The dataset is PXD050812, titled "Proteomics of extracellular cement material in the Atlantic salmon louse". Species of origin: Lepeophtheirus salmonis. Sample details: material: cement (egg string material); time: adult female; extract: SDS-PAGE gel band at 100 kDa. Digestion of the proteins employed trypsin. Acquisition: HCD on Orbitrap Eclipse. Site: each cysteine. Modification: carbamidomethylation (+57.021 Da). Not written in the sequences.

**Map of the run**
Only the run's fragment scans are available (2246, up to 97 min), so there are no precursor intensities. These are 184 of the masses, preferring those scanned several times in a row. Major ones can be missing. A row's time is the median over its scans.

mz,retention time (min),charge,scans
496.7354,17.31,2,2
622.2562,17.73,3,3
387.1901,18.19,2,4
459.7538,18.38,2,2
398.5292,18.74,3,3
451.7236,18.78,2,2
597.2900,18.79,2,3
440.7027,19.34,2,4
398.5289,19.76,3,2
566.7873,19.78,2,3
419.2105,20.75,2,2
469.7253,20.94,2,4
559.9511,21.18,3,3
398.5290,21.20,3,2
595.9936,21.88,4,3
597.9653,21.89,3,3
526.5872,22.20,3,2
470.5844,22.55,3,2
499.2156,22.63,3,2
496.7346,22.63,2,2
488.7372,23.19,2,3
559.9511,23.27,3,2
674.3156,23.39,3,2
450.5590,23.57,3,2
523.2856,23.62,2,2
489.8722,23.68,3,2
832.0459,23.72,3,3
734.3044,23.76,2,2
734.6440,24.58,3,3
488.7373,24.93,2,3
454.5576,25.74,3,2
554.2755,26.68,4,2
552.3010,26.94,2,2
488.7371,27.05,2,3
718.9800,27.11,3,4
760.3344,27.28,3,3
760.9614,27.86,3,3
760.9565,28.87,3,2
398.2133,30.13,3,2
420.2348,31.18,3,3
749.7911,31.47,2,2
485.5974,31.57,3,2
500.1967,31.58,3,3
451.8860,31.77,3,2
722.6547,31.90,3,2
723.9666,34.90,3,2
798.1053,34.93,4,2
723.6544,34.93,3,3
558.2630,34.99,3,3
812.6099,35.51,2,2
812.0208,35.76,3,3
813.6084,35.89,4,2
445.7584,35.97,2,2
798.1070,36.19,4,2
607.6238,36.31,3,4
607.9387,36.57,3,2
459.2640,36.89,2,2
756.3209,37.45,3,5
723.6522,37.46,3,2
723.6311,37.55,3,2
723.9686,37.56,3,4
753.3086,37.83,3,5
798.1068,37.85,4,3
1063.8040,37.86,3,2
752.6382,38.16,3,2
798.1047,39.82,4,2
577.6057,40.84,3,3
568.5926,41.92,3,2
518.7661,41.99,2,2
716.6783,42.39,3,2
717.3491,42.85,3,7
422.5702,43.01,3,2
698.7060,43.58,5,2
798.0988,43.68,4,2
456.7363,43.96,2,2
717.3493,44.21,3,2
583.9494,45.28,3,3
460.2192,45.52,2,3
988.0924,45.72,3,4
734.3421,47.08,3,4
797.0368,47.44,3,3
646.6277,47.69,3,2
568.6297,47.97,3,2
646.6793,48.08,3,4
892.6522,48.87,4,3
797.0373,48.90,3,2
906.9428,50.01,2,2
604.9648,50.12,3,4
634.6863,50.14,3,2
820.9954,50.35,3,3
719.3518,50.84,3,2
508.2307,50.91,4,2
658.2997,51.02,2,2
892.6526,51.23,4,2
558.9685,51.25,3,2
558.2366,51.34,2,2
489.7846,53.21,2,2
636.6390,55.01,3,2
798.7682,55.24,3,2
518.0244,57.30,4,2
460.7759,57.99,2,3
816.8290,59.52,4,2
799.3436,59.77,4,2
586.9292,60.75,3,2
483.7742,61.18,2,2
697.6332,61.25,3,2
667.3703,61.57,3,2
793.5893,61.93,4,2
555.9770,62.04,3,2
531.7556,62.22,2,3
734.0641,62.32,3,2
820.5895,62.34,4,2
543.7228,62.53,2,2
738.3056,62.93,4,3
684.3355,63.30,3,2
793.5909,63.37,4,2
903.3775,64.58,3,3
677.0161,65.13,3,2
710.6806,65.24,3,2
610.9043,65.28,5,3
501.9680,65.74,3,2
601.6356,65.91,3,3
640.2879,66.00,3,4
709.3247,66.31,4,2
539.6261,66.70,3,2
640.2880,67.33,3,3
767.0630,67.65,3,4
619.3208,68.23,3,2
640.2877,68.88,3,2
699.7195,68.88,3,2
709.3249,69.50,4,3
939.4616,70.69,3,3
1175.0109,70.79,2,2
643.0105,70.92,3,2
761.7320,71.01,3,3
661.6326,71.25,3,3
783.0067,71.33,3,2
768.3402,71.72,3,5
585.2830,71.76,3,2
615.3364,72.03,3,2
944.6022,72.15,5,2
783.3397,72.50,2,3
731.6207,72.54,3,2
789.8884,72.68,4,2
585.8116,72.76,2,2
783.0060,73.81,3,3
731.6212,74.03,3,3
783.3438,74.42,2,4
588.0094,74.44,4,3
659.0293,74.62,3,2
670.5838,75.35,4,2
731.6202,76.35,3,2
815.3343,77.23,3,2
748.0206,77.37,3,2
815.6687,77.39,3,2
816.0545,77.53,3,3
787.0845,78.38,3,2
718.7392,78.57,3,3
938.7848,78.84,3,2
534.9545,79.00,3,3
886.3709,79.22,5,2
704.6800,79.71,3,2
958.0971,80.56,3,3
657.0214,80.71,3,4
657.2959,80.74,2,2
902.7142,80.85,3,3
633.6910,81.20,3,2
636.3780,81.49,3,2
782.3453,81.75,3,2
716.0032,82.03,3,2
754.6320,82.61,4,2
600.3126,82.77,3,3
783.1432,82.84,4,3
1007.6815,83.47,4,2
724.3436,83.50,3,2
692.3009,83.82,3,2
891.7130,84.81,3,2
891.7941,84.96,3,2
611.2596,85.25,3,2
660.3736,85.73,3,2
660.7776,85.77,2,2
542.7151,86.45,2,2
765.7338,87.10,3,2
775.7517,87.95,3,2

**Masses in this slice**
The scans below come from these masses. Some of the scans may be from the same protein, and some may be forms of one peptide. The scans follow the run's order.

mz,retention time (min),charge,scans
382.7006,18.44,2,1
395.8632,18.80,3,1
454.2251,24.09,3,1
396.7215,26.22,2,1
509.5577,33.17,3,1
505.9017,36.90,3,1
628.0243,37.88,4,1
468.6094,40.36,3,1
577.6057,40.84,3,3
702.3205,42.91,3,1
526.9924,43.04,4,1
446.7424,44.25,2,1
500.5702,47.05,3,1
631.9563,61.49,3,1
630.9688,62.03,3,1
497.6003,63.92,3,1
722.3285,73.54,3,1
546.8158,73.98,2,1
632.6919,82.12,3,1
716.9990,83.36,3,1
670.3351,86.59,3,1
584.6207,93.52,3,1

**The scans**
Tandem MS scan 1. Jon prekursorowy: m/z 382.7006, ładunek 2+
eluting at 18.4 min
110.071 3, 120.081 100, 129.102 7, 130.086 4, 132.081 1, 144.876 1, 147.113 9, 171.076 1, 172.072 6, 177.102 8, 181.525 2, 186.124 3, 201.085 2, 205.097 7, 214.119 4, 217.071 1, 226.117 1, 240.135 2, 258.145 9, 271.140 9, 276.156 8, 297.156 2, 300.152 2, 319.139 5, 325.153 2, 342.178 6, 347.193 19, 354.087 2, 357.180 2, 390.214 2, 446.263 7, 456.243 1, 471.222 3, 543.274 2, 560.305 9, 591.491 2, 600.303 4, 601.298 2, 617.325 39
Best candidate: FGNVAEK, 99%
Assigned peaks: 120.081 is immonium F | 129.102 is y(1)-18 | 130.086 is y(1)-17 | 147.113 is y(1) | 172.072 is GN internal | 177.102 is a(2) | 186.124 is NV-28 internal | 201.085 is AE internal | 205.097 is b(2) | 214.119 is NV internal | 258.145 is y(2)-18 | 271.140 is GNV internal | 276.156 is y(2) | 319.139 is b(3) | 342.178 is GNVA internal | 347.193 is y(3) | 446.263 is y(4) | 543.274 is y(5)-17 | 560.305 is y(5) | 600.303 is y(6)-17 | 617.325 is y(6)

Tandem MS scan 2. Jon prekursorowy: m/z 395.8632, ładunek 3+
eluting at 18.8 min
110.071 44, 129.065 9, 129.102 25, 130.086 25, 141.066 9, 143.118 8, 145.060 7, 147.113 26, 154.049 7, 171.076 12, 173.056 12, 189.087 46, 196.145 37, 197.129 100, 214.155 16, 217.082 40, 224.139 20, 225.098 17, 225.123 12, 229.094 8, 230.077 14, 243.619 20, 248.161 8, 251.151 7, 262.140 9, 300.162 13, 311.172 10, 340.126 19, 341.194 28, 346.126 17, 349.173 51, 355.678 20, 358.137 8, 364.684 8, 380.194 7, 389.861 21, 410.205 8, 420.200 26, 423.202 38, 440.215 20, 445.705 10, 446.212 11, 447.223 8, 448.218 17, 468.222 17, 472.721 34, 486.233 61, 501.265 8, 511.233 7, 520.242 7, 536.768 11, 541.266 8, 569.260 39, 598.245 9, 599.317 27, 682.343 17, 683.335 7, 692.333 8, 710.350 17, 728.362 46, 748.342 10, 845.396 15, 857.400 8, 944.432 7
Best candidate: QLSEELHSDK, 99%
Assigned peaks: 110.071 is immonium H | 129.102 is y(1)-18 | 130.086 is y(1)-17 | 147.113 is y(1) | 189.087 is SE-28 internal | 214.155 is a(2) | 217.082 is SE internal | 224.139 is b(2)-18 | 225.098 is HS internal | 225.123 is b(2)-17 | 243.619 is y(4)^2 | 251.151 is LH internal | 262.140 is y(2) | 300.162 is y(5)^2 | 311.172 is b(3)-18 | 340.126 is HSD internal | 346.126 is SEE internal | 349.173 is y(3) | 355.678 is y(6)-18^2 | 364.684 is y(6)^2 | 380.194 is ELH internal | 389.861 is precursor-18^3 | 410.205 is b(7)-18^2 | 420.200 is y(7)-18^2 | 440.215 is b(4)-18 | 468.222 is y(4)-18 | 472.721 is y(8)^2 | 486.233 is y(4) | 511.233 is b(9)-18^2 | 520.242 is b(9)^2 | 569.260 is b(5)-18 | 599.317 is y(5) | 682.343 is b(6)-18 | 683.335 is b(6)-17 | 710.350 is y(6)-18 | 728.362 is y(6) | 857.400 is y(7) | 944.432 is y(8)

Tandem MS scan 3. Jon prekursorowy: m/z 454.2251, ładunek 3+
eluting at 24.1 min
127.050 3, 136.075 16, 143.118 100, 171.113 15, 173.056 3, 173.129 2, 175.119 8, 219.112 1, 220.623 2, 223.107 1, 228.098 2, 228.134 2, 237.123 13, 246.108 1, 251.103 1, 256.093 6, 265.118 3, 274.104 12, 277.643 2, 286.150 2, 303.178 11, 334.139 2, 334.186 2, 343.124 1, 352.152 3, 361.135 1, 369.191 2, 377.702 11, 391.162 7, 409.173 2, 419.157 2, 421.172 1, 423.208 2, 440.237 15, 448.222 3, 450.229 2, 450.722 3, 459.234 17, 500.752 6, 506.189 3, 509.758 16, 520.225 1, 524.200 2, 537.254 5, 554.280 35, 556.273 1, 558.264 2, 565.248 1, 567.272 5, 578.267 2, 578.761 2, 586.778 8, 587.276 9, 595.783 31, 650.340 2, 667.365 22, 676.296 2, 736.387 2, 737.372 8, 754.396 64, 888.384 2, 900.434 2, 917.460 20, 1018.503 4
Best candidate: GLGDTYSINHQR, 99%
Assigned peaks: 136.075 is immonium Y | 143.118 is a(2) | 171.113 is b(2) | 173.056 is GD internal | 175.119 is y(1) | 220.623 is y(3)^2 | 223.107 is YS-28 internal | 228.134 is b(3) | 237.123 is TY-28 internal | 251.103 is YS internal | 256.093 is GDT-18 internal | 265.118 is TY internal | 274.104 is GDT internal | 277.643 is y(4)^2 | 286.150 is y(2)-17 | 303.178 is y(2) | 334.139 is TYS-18 internal | 334.186 is y(5)^2 | 352.152 is TYS internal | 369.191 is y(6)-17^2 | 377.702 is y(6)^2 | 423.208 is y(3)-17 | 440.237 is y(3) | 448.222 is precursor-18^3 | 450.229 is y(7)-18^2 | 450.722 is y(7)-17^2 | 459.234 is y(7)^2 | 500.752 is y(8)-18^2 | 509.758 is y(8)^2 | 537.254 is y(4)-17 | 554.280 is y(4) | 558.264 is y(9)-18^2 | 567.272 is y(9)^2 | 586.778 is y(10)-18^2 | 587.276 is y(10)-18^2 M+1 | 595.783 is y(10)^2 | 650.340 is y(5)-17 | 667.365 is y(5) | 676.296 is b(7)-18 | 736.387 is y(6)-18 | 737.372 is y(6)-17 | 754.396 is y(6) | 900.434 is y(7)-17 | 917.460 is y(7) | 1018.503 is y(8)

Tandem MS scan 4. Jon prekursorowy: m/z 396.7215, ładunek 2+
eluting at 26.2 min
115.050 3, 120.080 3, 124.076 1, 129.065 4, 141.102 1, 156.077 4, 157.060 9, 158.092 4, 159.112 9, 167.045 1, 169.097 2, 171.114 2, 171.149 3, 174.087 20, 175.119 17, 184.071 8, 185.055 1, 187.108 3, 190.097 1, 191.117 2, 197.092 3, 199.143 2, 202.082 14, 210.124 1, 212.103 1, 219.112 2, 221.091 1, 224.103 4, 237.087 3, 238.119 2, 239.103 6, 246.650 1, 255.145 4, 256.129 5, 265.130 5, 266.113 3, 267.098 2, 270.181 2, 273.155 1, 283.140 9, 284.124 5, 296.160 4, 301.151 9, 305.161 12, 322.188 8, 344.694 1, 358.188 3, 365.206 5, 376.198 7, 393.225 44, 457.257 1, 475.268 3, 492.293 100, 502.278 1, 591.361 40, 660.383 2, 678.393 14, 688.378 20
Best candidate: NSVVAFR, 99%
Assigned peaks: 120.080 is immonium F | 158.092 is y(1)-17 | 159.112 is SV-28 internal | 169.097 is SV-18 internal | 171.114 is VA internal | 171.149 is VV-28 internal | 174.087 is a(2) | 175.119 is y(1) | 184.071 is b(2)-18 | 185.055 is b(2)-17 | 187.108 is SV internal | 191.117 is AF-28 internal | 199.143 is VV internal | 202.082 is b(2) | 219.112 is AF internal | 246.650 is y(4)^2 | 270.181 is VVA internal | 273.155 is a(3) | 283.140 is b(3)-18 | 284.124 is b(3)-17 | 301.151 is b(3) | 305.161 is y(2)-17 | 322.188 is y(2) | 376.198 is y(3)-17 | 393.225 is y(3) | 475.268 is y(4)-17 | 492.293 is y(4) | 591.361 is y(5) | 660.383 is y(6)-18 | 678.393 is y(6)

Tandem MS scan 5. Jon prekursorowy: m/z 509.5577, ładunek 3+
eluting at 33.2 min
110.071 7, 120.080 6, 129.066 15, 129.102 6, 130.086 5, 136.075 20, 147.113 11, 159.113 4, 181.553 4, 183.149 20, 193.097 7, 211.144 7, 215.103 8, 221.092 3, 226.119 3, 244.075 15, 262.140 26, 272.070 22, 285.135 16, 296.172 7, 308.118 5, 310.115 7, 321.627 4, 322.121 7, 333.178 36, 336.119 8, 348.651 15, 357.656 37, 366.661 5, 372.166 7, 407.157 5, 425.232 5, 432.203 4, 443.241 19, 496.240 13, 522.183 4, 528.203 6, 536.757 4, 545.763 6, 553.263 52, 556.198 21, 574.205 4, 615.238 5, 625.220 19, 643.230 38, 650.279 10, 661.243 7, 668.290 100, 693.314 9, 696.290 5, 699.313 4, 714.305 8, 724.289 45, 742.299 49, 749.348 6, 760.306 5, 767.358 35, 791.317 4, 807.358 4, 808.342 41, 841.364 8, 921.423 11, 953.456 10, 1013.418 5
Best candidate: ECFHSVVDGYADK, 99%
Assigned peaks: 110.071 is immonium H | 120.080 is immonium F | 129.102 is y(1)-18 | 130.086 is y(1)-17 | 136.075 is immonium Y | 147.113 is y(1) | 193.097 is GY-28 internal | 215.103 is VD internal | 221.092 is GY internal | 262.140 is y(2) | 272.070 is b(2)-18 | 285.135 is FH internal | 322.121 is b(5)-18^2 | 333.178 is y(3) | 336.119 is DGY internal | 372.166 is FHS internal | 407.157 is DGYA internal | 496.240 is y(4) | 536.757 is y(10)-18^2 | 545.763 is y(10)^2 | 553.263 is y(5) | 556.198 is b(4)-18 | 574.205 is b(4) | 643.230 is b(5)-18 | 650.279 is y(6)-18 | 661.243 is b(5) | 668.290 is y(6) | 699.313 is y(12)^2 | 742.299 is b(6)-18 | 749.348 is y(7)-18 | 760.306 is b(6) | 767.358 is y(7) | 841.364 is b(7)-18 | 953.456 is y(9) | 1013.418 is b(9)-18

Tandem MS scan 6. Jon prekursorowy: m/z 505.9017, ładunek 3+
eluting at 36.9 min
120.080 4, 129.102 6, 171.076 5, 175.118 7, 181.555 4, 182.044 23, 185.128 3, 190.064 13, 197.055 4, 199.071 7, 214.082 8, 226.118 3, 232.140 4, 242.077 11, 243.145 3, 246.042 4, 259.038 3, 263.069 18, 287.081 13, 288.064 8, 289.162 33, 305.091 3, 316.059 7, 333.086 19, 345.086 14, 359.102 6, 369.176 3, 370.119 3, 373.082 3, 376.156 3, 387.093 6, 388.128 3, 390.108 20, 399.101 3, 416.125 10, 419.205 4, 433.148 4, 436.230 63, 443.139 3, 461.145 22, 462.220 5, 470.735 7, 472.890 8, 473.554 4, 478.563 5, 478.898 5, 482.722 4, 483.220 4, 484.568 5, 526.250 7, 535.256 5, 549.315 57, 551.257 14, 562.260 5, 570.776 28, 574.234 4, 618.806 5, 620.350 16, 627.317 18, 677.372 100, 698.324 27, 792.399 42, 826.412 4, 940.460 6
Best candidate: DM(+15.99)IAENKFDNFR, 99%
Assigned peaks: 120.080 is immonium F | 175.118 is y(1) | 199.071 is b(2)-64 | 263.069 is b(2) | 376.156 is b(3) | 419.205 is y(3)-17 | 436.230 is y(3) | 462.220 is y(7)-17^2 | 470.735 is y(7)^2 | 483.220 is b(8)^2 | 484.568 is precursor-64^3 | 526.250 is y(8)-18^2 | 535.256 is y(8)^2 | 551.257 is y(4) | 562.260 is y(9)-17^2 | 570.776 is y(9)^2 | 618.806 is y(10)-17^2 | 627.317 is y(10)^2 | 698.324 is y(5) | 940.460 is y(7)

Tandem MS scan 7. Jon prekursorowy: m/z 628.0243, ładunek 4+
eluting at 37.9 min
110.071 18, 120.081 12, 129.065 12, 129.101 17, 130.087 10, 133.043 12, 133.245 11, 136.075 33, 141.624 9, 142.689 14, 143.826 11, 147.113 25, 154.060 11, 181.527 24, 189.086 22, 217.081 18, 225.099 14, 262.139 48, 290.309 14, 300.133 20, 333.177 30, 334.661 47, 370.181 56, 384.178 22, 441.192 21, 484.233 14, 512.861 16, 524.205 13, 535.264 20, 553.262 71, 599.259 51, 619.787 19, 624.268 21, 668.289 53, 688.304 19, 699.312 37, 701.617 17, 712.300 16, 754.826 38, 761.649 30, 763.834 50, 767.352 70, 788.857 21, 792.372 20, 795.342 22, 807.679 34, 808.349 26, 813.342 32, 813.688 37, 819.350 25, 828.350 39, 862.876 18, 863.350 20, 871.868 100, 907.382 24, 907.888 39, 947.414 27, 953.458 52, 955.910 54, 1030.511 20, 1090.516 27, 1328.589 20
Relative to scan 5, the neutral mass is about 982.42 Da heavier. Recurring here: that scan's y(1), y(2), y(3), y(5), y(6), y(9) and y(12)^2.
Best candidate: AGVM(+15.99)HSPASEECFHSVVDGYADK, 98%
Assigned peaks: 110.071 is immonium H | 120.081 is immonium F | 129.065 is b(2) | 129.101 is y(1)-18 | 130.087 is y(1)-17 | 133.043 is immonium C(cam) | 136.075 is immonium Y | 147.113 is y(1) | 189.086 is SE-28 internal | 217.081 is SE internal | 225.099 is HS internal | 262.139 is y(2) | 300.133 is b(6)^2 | 333.177 is y(3) | 384.178 is b(8)^2 | 441.192 is GVM(+15.99)H internal | 535.264 is b(6)-64 | 553.262 is y(5) | 599.259 is b(6) | 668.289 is y(6) | 699.312 is y(12)^2 | 712.300 is y(19)^3 | 754.826 is y(13)-18^2 | 763.834 is y(13)^2 | 767.352 is b(8) | 813.342 is y(22)^3 | 819.350 is y(14)-18^2 | 828.350 is y(14)^2 | 863.350 is y(15)-17^2 | 871.868 is b(16)^2 | 907.382 is y(16)^2 | 907.888 is y(16)^2 M+1 | 947.414 is y(17)-17^2 | 953.458 is y(9) | 955.910 is y(17)^2 | 1090.516 is y(10)

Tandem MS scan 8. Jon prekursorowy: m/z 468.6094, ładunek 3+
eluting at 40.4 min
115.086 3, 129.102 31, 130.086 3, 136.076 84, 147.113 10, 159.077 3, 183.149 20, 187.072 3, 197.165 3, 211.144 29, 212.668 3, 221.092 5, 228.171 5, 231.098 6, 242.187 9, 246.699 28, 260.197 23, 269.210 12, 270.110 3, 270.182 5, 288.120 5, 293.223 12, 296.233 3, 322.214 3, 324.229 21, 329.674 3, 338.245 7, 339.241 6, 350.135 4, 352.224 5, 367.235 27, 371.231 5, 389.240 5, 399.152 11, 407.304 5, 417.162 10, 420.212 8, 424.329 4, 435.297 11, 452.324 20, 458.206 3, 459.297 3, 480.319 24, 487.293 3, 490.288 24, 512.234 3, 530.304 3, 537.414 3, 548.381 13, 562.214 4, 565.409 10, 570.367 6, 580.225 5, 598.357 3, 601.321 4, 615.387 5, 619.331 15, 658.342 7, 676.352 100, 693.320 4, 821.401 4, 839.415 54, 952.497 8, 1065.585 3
Best candidate: LKPLIYGETEIK, 99%
Assigned peaks: 129.102 is y(1)-18 | 130.086 is y(1)-17 | 136.076 is immonium Y | 147.113 is y(1) | 159.077 is GE-28 internal | 183.149 is PL-28 internal | 187.072 is GE internal | 211.144 is PL internal | 221.092 is YG internal | 231.098 is ET internal | 242.187 is b(2) | 260.197 is y(2) | 270.110 is GET-18 internal | 288.120 is GET internal | 322.214 is b(3)-17 | 324.229 is PLI internal | 329.674 is y(6)-18^2 | 339.241 is b(3) | 350.135 is YGE internal | 371.231 is y(3)-18 | 389.240 is y(3) | 417.162 is GETE internal | 420.212 is y(7)^2 | 424.329 is a(4) | 435.297 is b(4)-17 | 452.324 is b(4) | 487.293 is PLIY internal | 490.288 is y(4) | 537.414 is a(5) | 548.381 is b(5)-17 | 565.409 is b(5) | 601.321 is y(5)-18 | 619.331 is y(5) | 658.342 is y(6)-18 | 676.352 is y(6) | 821.401 is y(7)-18 | 839.415 is y(7) | 952.497 is y(8) | 1065.585 is y(9)

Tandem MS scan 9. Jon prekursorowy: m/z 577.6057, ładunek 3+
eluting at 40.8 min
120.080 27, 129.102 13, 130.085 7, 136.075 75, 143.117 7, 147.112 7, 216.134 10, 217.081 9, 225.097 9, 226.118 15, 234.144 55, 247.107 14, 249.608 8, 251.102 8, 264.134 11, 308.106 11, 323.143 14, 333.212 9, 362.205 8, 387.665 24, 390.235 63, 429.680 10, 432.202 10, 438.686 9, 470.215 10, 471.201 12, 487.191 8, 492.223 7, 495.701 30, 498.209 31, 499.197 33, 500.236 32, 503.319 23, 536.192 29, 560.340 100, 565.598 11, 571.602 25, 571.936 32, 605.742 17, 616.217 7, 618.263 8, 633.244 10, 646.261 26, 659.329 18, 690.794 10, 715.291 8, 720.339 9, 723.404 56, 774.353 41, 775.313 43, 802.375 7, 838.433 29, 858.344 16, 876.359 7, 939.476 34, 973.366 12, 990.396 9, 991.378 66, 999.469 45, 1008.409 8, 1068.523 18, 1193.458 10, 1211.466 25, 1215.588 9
Best candidate: QYSHFETDYGLGVSK, 99%
Assigned peaks: 120.080 is immonium F | 129.102 is y(1)-18 | 130.085 is y(1)-17 | 136.075 is immonium Y | 147.112 is y(1) | 216.134 is y(2)-18 | 217.081 is TD internal | 225.097 is SH internal | 234.144 is y(2) | 249.608 is b(4)-18^2 | 251.102 is YS internal | 264.134 is a(2) | 323.143 is b(5)-18^2 | 333.212 is y(3) | 362.205 is y(7)^2 | 387.665 is b(6)-18^2 | 390.235 is y(4) | 495.701 is b(8)-18^2 | 498.209 is b(4)-18 | 499.197 is b(4)-17 | 503.319 is y(5) | 560.340 is y(6) | 571.602 is precursor-18^3 | 571.936 is precursor-18^3 M+1 | 605.742 is b(10)-18^2 | 646.261 is b(5)-17 | 690.794 is b(12)-18^2 | 720.339 is y(13)^2 | 723.404 is y(7) | 838.433 is y(8) | 876.359 is b(7)-17 | 939.476 is y(9) | 990.396 is b(8)-18 | 991.378 is b(8)-17 | 1008.409 is b(8) | 1068.523 is y(10) | 1211.466 is b(10)-17 | 1215.588 is y(11)

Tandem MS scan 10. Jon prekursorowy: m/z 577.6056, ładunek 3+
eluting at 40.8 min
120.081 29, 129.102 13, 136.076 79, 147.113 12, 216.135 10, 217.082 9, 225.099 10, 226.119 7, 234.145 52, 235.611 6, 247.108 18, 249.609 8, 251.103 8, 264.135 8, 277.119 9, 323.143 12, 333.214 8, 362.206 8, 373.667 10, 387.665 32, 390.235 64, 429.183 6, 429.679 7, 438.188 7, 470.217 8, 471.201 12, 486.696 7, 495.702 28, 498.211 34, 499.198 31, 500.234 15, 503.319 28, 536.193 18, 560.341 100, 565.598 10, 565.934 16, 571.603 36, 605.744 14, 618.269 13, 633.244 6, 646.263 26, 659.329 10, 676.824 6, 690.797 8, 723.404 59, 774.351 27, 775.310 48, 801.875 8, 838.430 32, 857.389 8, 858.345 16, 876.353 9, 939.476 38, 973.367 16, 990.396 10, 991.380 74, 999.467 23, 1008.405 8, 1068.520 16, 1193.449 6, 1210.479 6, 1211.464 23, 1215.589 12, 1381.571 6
The same precursor as scan 9 and at about the same time. Shared peaks include that scan's y(5), y(6), y(7), y(7)^2, y(8), y(9), y(10) and y(11).
Best candidate: QYSHFETDYGLGVSK, 99%
Assigned peaks: 120.081 is immonium F | 129.102 is y(1)-18 | 136.076 is immonium Y | 147.113 is y(1) | 216.135 is y(2)-18 | 217.082 is TD internal | 225.099 is SH internal | 234.145 is y(2) | 249.609 is b(4)-18^2 | 251.103 is YS internal | 264.135 is a(2) | 277.119 is FE internal | 323.143 is b(5)-18^2 | 333.214 is y(3) | 362.206 is y(7)^2 | 387.665 is b(6)-18^2 | 390.235 is y(4) | 438.188 is b(7)-18^2 | 495.702 is b(8)-18^2 | 498.211 is b(4)-18 | 499.198 is b(4)-17 | 503.319 is y(5) | 560.341 is y(6) | 571.603 is precursor-18^3 | 605.744 is b(10)-18^2 | 646.263 is b(5)-17 | 676.824 is y(12)^2 | 690.797 is b(12)-18^2 | 723.404 is y(7) | 775.310 is b(6)-17 | 801.875 is y(14)^2 | 838.430 is y(8) | 876.353 is b(7)-17 | 939.476 is y(9) | 990.396 is b(8)-18 | 991.380 is b(8)-17 | 1008.405 is b(8) | 1068.520 is y(10) | 1210.479 is b(10)-18 | 1211.464 is b(10)-17 | 1215.589 is y(11) | 1381.571 is b(12)-17

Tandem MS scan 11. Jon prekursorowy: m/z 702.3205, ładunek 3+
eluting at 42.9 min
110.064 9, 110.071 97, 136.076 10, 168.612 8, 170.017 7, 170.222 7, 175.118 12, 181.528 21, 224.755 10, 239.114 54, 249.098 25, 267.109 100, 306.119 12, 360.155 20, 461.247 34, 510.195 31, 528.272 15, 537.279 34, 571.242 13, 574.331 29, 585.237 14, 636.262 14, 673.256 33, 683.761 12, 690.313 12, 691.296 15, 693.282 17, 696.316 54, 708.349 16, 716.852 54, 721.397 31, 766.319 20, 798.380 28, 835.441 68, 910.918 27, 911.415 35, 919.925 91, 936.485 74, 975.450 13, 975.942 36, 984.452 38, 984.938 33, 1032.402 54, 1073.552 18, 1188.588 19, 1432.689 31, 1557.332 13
Best candidate: HEGGEYPFDHTNFIATNR, 99%
Assigned peaks: 110.071 is immonium H | 136.076 is immonium Y | 175.118 is y(1) | 239.114 is a(2) | 249.098 is b(2)-18 | 267.109 is b(2) | 306.119 is b(3)-18 | 360.155 is PFD internal | 461.247 is y(4) | 510.195 is b(5) | 528.272 is y(9)-18^2 | 537.279 is y(9)^2 | 574.331 is y(5) | 585.237 is b(10)^2 | 673.256 is b(6) | 696.316 is precursor-18^3 | 708.349 is y(12)-17^2 | 716.852 is y(12)^2 | 721.397 is y(6) | 766.319 is b(13)^2 | 798.380 is y(13)^2 | 835.441 is y(7) | 910.918 is y(16)-18^2 | 911.415 is y(16)-17^2 | 919.925 is y(16)^2 | 936.485 is y(8) | 975.450 is y(17)-18^2 | 975.942 is y(17)-17^2 | 984.452 is y(17)^2 | 1032.402 is b(9) | 1073.552 is y(9) | 1188.588 is y(10) | 1432.689 is y(12)

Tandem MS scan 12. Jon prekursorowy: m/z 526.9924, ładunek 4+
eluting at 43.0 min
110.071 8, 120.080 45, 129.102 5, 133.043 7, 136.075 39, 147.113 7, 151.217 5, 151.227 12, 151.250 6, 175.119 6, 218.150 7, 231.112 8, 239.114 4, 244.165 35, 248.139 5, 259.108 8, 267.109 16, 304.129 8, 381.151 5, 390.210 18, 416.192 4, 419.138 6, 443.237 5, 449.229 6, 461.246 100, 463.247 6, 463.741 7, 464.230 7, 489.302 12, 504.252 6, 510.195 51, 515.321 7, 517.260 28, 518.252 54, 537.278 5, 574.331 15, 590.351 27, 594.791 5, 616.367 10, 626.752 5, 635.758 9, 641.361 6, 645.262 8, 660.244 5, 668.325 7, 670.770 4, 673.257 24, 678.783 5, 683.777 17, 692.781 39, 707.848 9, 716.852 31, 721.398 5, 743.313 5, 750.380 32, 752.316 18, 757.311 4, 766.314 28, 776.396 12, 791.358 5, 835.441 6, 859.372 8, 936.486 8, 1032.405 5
Same neutral mass as scan 11, at another charge and at about the same time. Shared peaks include that scan's y(1), y(4), y(5), y(6), y(7), y(8), y(9)^2 and y(12)^2.
Best candidate: HEGGEYPFDHTNFIATNR, 99%
Assigned peaks: 110.071 is immonium H | 120.080 is immonium F | 136.075 is immonium Y | 175.119 is y(1) | 239.114 is a(2) | 267.109 is b(2) | 381.151 is b(4) | 390.210 is y(3) | 443.237 is y(4)-18 | 461.246 is y(4) | 510.195 is b(5) | 537.278 is y(9)^2 | 574.331 is y(5) | 594.791 is y(10)^2 | 626.752 is b(11)-18^2 | 635.758 is b(11)^2 | 645.262 is a(6) | 668.325 is y(11)^2 | 673.257 is b(6) | 683.777 is b(12)-18^2 | 692.781 is b(12)^2 | 707.848 is y(12)-18^2 | 716.852 is y(12)^2 | 721.398 is y(6) | 757.311 is b(13)-18^2 | 766.314 is b(13)^2 | 835.441 is y(7) | 936.486 is y(8) | 1032.405 is b(9)

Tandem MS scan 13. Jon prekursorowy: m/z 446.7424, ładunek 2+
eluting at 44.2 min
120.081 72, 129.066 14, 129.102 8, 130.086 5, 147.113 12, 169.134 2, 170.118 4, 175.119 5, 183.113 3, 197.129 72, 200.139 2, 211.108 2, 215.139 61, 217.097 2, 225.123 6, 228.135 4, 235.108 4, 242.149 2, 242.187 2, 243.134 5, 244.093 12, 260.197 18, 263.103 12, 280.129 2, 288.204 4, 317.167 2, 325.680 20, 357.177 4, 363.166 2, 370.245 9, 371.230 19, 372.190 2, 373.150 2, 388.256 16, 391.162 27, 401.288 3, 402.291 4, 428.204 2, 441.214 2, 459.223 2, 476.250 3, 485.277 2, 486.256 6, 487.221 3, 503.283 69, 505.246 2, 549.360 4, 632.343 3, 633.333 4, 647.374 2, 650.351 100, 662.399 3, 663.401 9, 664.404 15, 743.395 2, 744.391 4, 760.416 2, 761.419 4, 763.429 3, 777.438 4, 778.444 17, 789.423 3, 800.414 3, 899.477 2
Best candidate: EIFDQLK, 99%
Assigned peaks: 120.081 is immonium F | 129.102 is y(1)-18 | 130.086 is y(1)-17 | 147.113 is y(1) | 215.139 is a(2) | 225.123 is b(2)-18 | 235.108 is FD-28 internal | 242.149 is QL internal | 242.187 is y(2)-18 | 243.134 is b(2) | 244.093 is DQ internal | 260.197 is y(2) | 263.103 is FD internal | 317.167 is y(5)-17^2 | 325.680 is y(5)^2 | 357.177 is DQL internal | 370.245 is y(3)-18 | 371.230 is y(3)-17 | 372.190 is b(3)-18 | 388.256 is y(3) | 391.162 is FDQ internal | 485.277 is y(4)-18 | 486.256 is y(4)-17 | 487.221 is b(4)-18 | 503.283 is y(4) | 632.343 is y(5)-18 | 650.351 is y(5) | 763.429 is y(6)

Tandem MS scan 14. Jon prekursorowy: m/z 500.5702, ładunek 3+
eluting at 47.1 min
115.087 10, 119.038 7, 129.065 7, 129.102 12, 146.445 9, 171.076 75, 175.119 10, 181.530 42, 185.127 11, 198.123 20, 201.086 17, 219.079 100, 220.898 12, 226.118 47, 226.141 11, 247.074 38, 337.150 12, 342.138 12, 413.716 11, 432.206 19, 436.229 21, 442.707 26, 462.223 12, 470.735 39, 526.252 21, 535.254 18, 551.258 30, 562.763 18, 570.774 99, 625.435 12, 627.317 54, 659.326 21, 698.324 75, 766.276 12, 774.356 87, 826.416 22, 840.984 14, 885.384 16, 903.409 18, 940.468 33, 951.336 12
Against scan 6, this peptide measures about 15.99 Da lighter. Shared peaks include scan 6's y(3), y(4), y(5), y(7), y(7)^2, y(8)^2, y(9)^2 and y(10)^2. Moved by the same mass: that scan's b(2) to 247.074.
Best candidate: DMIAENKFDNFR, 99%
Assigned peaks: 175.119 is y(1) | 185.127 is IA internal | 201.086 is AE internal | 219.079 is a(2) | 247.074 is b(2) | 413.716 is y(6)^2 | 436.229 is y(3) | 462.223 is y(7)-17^2 | 470.735 is y(7)^2 | 526.252 is y(8)-18^2 | 535.254 is y(8)^2 | 551.258 is y(4) | 570.774 is y(9)^2 | 627.317 is y(10)^2 | 698.324 is y(5) | 826.416 is y(6) | 940.468 is y(7)

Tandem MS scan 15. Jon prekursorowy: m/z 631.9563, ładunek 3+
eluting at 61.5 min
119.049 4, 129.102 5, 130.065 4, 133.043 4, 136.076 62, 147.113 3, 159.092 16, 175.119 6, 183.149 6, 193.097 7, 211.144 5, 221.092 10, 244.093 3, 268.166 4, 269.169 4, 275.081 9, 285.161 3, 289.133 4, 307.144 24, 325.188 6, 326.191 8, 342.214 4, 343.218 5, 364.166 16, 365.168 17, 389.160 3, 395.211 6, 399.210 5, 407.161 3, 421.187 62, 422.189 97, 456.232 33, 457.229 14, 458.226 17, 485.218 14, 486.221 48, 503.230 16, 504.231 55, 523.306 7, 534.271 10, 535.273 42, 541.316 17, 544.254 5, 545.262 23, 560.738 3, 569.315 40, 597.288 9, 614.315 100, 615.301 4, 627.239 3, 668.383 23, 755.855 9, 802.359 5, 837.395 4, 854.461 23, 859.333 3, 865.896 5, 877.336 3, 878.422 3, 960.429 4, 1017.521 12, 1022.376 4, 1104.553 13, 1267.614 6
Best candidate: YGYGGEYSYWVIGSHR, 99%
Assigned peaks: 136.076 is immonium Y | 159.092 is immonium W | 175.119 is y(1) | 193.097 is a(2) | 221.092 is b(2) | 244.093 is GGE internal | 285.161 is y(5)^2 | 399.210 is y(3) | 456.232 is y(4) | 569.315 is y(5) | 627.239 is b(6) | 668.383 is y(6) | 755.855 is y(13)^2 | 837.395 is y(14)^2 | 854.461 is y(7) | 859.333 is b(8)-18 | 865.896 is y(15)^2 | 877.336 is b(8) | 1017.521 is y(8) | 1022.376 is b(9)-18 | 1104.553 is y(9) | 1267.614 is y(10)

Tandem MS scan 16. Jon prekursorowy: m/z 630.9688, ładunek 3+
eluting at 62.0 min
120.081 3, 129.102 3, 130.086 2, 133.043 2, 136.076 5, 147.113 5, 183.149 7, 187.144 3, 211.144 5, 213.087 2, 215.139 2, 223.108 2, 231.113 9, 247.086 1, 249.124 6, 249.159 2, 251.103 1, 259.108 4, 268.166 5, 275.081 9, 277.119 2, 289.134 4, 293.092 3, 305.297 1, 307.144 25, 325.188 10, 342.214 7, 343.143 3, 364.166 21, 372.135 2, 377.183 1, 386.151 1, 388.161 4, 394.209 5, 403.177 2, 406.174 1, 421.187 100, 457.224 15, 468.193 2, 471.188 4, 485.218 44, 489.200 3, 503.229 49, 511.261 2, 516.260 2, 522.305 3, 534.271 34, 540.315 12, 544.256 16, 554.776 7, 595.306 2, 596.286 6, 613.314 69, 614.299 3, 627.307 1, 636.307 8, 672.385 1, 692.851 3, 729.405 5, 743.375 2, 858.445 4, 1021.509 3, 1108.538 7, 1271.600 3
Best candidate: EFETLYSYEGHQFIK, 90%
Assigned peaks: 120.081 is immonium F | 129.102 is y(1)-18 | 130.086 is y(1)-17 | 136.076 is immonium Y | 147.113 is y(1) | 249.124 is a(2) | 259.108 is b(2)-18 | 268.166 is y(4)^2 | 277.119 is b(2) | 489.200 is b(4)-18 | 511.261 is y(8)^2 | 554.776 is y(9)^2 | 627.307 is y(10)-18^2 | 636.307 is y(10)^2 | 672.385 is y(5) | 692.851 is y(11)^2 | 729.405 is y(6) | 743.375 is y(12)^2 | 858.445 is y(7) | 1021.509 is y(8) | 1108.538 is y(9) | 1271.600 is y(10)

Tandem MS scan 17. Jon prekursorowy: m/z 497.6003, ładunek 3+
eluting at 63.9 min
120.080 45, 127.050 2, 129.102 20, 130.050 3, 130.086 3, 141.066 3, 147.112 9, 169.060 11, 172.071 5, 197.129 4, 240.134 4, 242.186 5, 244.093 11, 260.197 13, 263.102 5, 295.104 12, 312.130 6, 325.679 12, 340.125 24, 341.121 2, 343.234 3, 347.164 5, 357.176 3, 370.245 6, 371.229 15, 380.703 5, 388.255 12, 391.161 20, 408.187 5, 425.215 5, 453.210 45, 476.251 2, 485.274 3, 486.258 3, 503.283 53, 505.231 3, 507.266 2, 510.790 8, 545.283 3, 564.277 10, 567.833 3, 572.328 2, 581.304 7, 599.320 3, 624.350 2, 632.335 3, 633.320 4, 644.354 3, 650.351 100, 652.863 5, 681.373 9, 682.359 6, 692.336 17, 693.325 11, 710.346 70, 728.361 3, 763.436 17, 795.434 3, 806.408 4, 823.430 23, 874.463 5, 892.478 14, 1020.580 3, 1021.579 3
Compared with scan 13, this peptide measures about 598.31 Da heavier. Shared peaks include scan 13's y(1), y(2), y(3), y(4), y(5), y(5)^2 and y(6).
Best candidate: EGGNLKEIFDQLK, 99%
Assigned peaks: 120.080 is immonium F | 129.102 is y(1)-18 | 130.086 is y(1)-17 | 147.112 is y(1) | 169.060 is b(2)-18 | 172.071 is GN internal | 242.186 is y(2)-18 | 244.093 is b(3) | 260.197 is y(2) | 263.102 is FD internal | 325.679 is y(5)^2 | 340.125 is b(4)-18 | 357.176 is DQL internal | 370.245 is y(3)-18 | 371.229 is y(3)-17 | 388.255 is y(3) | 391.161 is FDQ internal | 453.210 is b(5)-18 | 485.274 is y(4)-18 | 486.258 is y(4)-17 | 503.283 is y(4) | 505.231 is EIFD internal | 510.790 is y(8)^2 | 581.304 is b(6)-18 | 599.320 is b(6) | 624.350 is y(10)^2 | 632.335 is y(5)-18 | 633.320 is y(5)-17 | 644.354 is y(11)-17^2 | 650.351 is y(5) | 652.863 is y(11)^2 | 681.373 is y(12)^2 | 710.346 is b(7)-18 | 728.361 is b(7) | 763.436 is y(6) | 823.430 is b(8)-18 | 874.463 is y(7)-18 | 892.478 is y(7) | 1020.580 is y(8) | 1021.579 is y(8) M+1

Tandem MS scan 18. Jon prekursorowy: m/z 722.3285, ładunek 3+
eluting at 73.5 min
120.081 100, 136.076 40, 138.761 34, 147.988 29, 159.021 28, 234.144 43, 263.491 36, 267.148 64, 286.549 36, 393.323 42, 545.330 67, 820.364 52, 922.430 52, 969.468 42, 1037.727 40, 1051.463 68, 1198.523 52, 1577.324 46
Best candidate: EGYLATGQFFEDDM(+15.99)PTISK, 90%
Assigned peaks: 120.081 is immonium F | 136.076 is immonium Y | 234.144 is y(2) | 545.330 is y(5) | 922.430 is y(8) | 1051.463 is y(9) | 1198.523 is y(10)

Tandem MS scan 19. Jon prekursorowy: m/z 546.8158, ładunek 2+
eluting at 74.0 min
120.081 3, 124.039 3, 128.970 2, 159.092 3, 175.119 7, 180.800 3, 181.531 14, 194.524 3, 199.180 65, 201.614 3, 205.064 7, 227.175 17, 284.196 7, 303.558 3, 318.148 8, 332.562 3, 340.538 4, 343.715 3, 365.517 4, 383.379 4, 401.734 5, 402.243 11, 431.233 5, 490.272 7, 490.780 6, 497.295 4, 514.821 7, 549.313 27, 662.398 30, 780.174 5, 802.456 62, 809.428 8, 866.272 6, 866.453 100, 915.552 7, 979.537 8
Best candidate: LLGM(+15.99)LFNLR, 99%
Assigned peaks: 120.081 is immonium F | 175.119 is y(1) | 199.180 is a(2) | 205.064 is GM(+15.99) internal | 227.175 is b(2) | 284.196 is b(3) | 318.148 is LGM(+15.99) internal | 402.243 is y(3) | 431.233 is b(4) | 490.272 is y(8)^2 | 549.313 is y(4) | 662.398 is y(5) | 802.456 is y(7)-64 | 809.428 is y(6) | 866.453 is y(7) | 979.537 is y(8)

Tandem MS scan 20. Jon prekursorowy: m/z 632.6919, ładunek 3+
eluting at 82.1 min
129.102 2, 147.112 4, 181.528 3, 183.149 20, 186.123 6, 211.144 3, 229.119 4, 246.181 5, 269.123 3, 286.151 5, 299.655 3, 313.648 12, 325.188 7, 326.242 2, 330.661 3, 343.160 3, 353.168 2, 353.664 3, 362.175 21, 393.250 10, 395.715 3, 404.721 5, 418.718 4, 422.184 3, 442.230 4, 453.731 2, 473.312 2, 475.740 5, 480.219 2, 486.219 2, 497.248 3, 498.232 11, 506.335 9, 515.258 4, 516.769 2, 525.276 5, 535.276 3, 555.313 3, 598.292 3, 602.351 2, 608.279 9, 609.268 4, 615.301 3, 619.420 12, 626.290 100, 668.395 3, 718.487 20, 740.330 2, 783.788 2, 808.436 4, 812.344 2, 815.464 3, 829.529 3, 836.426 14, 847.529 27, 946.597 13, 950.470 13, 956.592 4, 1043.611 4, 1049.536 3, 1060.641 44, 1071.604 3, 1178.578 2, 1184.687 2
Best candidate: ERPDQPINVEVLLFVK, 99%
Assigned peaks: 129.102 is y(1)-18 | 147.112 is y(1) | 183.149 is PI-28 internal | 211.144 is PI internal | 229.119 is VE internal | 246.181 is y(2) | 269.123 is b(2)-17 | 286.151 is b(2) | 313.648 is b(5)^2 | 325.188 is PIN internal | 326.242 is VLL internal | 343.160 is NVE internal | 353.168 is b(6)-18^2 | 353.664 is b(6)-17^2 | 362.175 is b(6)^2 | 393.250 is y(3) | 418.718 is b(7)^2 | 442.230 is NVEV internal | 473.312 is VLLF internal | 475.740 is b(8)^2 | 480.219 is b(4)-18 | 497.248 is RPDQ internal | 498.232 is b(4) | 506.335 is y(4) | 525.276 is b(9)^2 | 598.292 is a(5) | 608.279 is b(5)-18 | 609.268 is b(5)-17 | 619.420 is y(5) | 626.290 is b(5) | 718.487 is y(6) | 808.436 is a(7) | 836.426 is b(7) | 847.529 is y(7) | 946.597 is y(8) | 950.470 is b(8) | 1043.611 is y(9)-17 | 1049.536 is b(9) | 1060.641 is y(9) | 1178.578 is b(10)

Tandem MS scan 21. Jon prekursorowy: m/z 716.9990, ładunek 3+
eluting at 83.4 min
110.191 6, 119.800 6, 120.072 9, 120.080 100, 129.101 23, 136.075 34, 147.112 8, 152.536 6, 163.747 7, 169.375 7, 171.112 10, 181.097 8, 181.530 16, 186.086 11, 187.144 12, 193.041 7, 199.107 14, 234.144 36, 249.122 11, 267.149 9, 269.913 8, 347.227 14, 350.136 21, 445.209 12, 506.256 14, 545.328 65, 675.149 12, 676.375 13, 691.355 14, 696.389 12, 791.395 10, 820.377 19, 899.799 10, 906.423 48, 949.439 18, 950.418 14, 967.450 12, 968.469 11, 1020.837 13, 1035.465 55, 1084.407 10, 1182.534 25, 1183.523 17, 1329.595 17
Compared with scan 18, the neutral mass is about 15.99 Da lighter. Shared peaks include that scan's y(2) and y(5). Moved by the same mass: scan 18's y(8) to 906.423, y(9) to 1035.465, y(10) to 1182.534.
Best candidate: EGYLATGQFFEDDMPTISK, 99%
Assigned peaks: 120.080 is immonium F | 129.101 is y(1)-18 | 136.075 is immonium Y | 147.112 is y(1) | 171.112 is PT-28 internal | 181.097 is PT-18 internal | 186.086 is GQ internal | 199.107 is PT internal | 234.144 is y(2) | 347.227 is y(3) | 350.136 is b(3) | 445.209 is b(4)-18 | 545.328 is y(5) | 676.375 is y(6) | 791.395 is y(7) | 820.377 is b(8) | 906.423 is y(8) | 949.439 is b(9)-18 | 950.418 is b(9)-17 | 967.450 is b(9) | 1035.465 is y(9) | 1182.534 is y(10) | 1329.595 is y(11)

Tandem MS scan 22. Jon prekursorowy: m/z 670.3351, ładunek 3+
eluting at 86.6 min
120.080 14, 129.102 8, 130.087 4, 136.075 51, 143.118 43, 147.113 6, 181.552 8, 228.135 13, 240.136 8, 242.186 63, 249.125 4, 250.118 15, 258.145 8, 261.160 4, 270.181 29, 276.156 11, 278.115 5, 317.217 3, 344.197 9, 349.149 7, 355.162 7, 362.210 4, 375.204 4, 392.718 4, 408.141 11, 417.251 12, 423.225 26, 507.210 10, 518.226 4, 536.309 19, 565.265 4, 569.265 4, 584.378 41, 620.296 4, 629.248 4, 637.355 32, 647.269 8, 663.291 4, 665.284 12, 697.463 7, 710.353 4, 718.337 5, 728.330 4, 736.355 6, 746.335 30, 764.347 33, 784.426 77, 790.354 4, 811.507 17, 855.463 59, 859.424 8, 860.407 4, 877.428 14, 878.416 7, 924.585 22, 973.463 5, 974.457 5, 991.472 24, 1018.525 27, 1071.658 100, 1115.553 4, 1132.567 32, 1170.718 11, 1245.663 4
Best candidate: EKDYEVINYAFTLFEK, 99%
Assigned peaks: 120.080 is immonium F | 129.102 is y(1)-18 | 130.087 is y(1)-17 | 136.075 is immonium Y | 147.113 is y(1) | 228.135 is IN internal | 240.136 is b(2)-18 | 249.125 is FT internal | 250.118 is NY-28 internal | 258.145 is b(2) | 261.160 is LF internal | 276.156 is y(2) | 278.115 is NY internal | 344.197 is FTL-18 internal | 349.149 is NYA internal | 355.162 is b(3)-18 | 362.210 is FTL internal | 392.718 is y(6)^2 | 408.141 is DYE internal | 423.225 is y(3) | 507.210 is DYEV internal | 518.226 is b(4)-18 | 536.309 is y(4) | 569.265 is b(9)-17^2 | 637.355 is y(5) | 647.269 is b(5)-18 | 665.284 is b(5) | 736.355 is a(6) | 746.335 is b(6)-18 | 764.347 is b(6) | 784.426 is y(6) | 855.463 is y(7) | 859.424 is b(7)-18 | 860.407 is b(7)-17 | 877.428 is b(7) | 973.463 is b(8)-18 | 974.457 is b(8)-17 | 991.472 is b(8) | 1018.525 is y(8) | 1115.553 is y(9)-17 | 1132.567 is y(9) | 1245.663 is y(10)

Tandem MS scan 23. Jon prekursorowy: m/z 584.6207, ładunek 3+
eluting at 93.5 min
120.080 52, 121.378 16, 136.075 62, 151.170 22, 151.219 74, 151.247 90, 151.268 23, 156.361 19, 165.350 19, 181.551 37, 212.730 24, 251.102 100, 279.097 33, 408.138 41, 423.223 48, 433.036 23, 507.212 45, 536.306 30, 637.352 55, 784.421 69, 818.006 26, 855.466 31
Against scan 22, the neutral mass is about 257.14 Da lighter. Shared peaks include that scan's y(3), y(4), y(5), y(6) and y(7). Moved by the same mass: that scan's b(5) to 408.138 (b(3) here), b(6) to 507.212 (b(4) here).
Best candidate: DYEVINYAFTLFEK, 99%
Assigned peaks: 120.080 is immonium F | 136.075 is immonium Y | 251.102 is a(2) | 279.097 is b(2) | 408.138 is b(3) | 423.223 is y(3) | 507.212 is b(4) | 536.306 is y(4) | 637.352 is y(5) | 784.421 is y(6) | 855.466 is y(7)

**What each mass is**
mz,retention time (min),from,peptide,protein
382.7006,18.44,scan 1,FGNVAEK,Putative LOC100868636 [Apis florea] (A0A0K2U537)
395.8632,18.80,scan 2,QLSEELHSDK,Putative LOC100868636 [Apis florea] (A0A0K2U537)
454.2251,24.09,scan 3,GLGDTYSINHQR,a variant or close relative of Putative LOC100868636 [Apis florea] (A0A0K2U537)
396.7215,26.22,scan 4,NSVVAFR,Putative LOC100868636 [Apis florea] (A0A0K2U537)
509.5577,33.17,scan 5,ECFHSVVDGYADK,Putative LOC100868636 [Apis florea] (A0A0K2U537)
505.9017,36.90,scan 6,DM(+15.99)IAENKFDNFR,Putative LOC100868636 [Apis florea] (A0A0K2U537)
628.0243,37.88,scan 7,AGVM(+15.99)HSPASEECFHSVVDGYADK,Putative LOC100868636 [Apis florea] (A0A0K2U537)
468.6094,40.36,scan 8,LKPLIYGETEIK,Putative LOC100868636 [Apis florea] (A0A0K2U537)
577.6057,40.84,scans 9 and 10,QYSHFETDYGLGVSK,Putative LOC100868636 [Apis florea] (A0A0K2U537)
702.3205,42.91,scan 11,HEGGEYPFDHTNFIATNR,Putative LOC100868636 [Apis florea] (A0A0K2U537)
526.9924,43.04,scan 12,HEGGEYPFDHTNFIATNR,Putative LOC100868636 [Apis florea] (A0A0K2U537)
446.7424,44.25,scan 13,EIFDQLK,a variant or close relative of Putative LOC100868636 [Apis florea] (A0A0K2U537)
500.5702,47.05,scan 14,DMIAENKFDNFR,Putative LOC100868636 [Apis florea] (A0A0K2U537)
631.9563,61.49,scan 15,YGYGGEYSYWVIGSHR,Putative LOC100868636 [Apis florea] (A0A0K2U537)
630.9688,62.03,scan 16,EFETLYSYEGHQFIK,Putative LOC100868636 [Apis florea] (A0A0K2U537)
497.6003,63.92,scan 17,EGGNLKEIFDQLK,a variant or close relative of Putative LOC100868636 [Apis florea] (A0A0K2U537)
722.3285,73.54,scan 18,EGYLATGQFFEDDM(+15.99)PTISK,Putative LOC100868636 [Apis florea] (A0A0K2U537)
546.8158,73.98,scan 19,LLGM(+15.99)LFNLR,Putative LOC100868636 [Apis florea] (A0A0K2U537)
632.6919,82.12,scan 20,ERPDQPINVEVLLFVK,Putative LOC100868636 [Apis florea] (A0A0K2U537)
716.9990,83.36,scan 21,EGYLATGQFFEDDMPTISK,Putative LOC100868636 [Apis florea] (A0A0K2U537)
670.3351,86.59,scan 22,EKDYEVINYAFTLFEK,Putative LOC100868636 [Apis florea] (A0A0K2U537)
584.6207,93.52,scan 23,DYEVINYAFTLFEK,Putative LOC100868636 [Apis florea] (A0A0K2U537)

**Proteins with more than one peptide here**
- Scans 1, 2, 3, 4, 5, 6, 7, 8, 9, 10, 11, 12, 13, 14, 15, 16, 17, 18, 19, 20, 21, 22 and 23: 19 peptides of Putative LOC100868636 [Apis florea] (A0A0K2U537) or of its close relatives.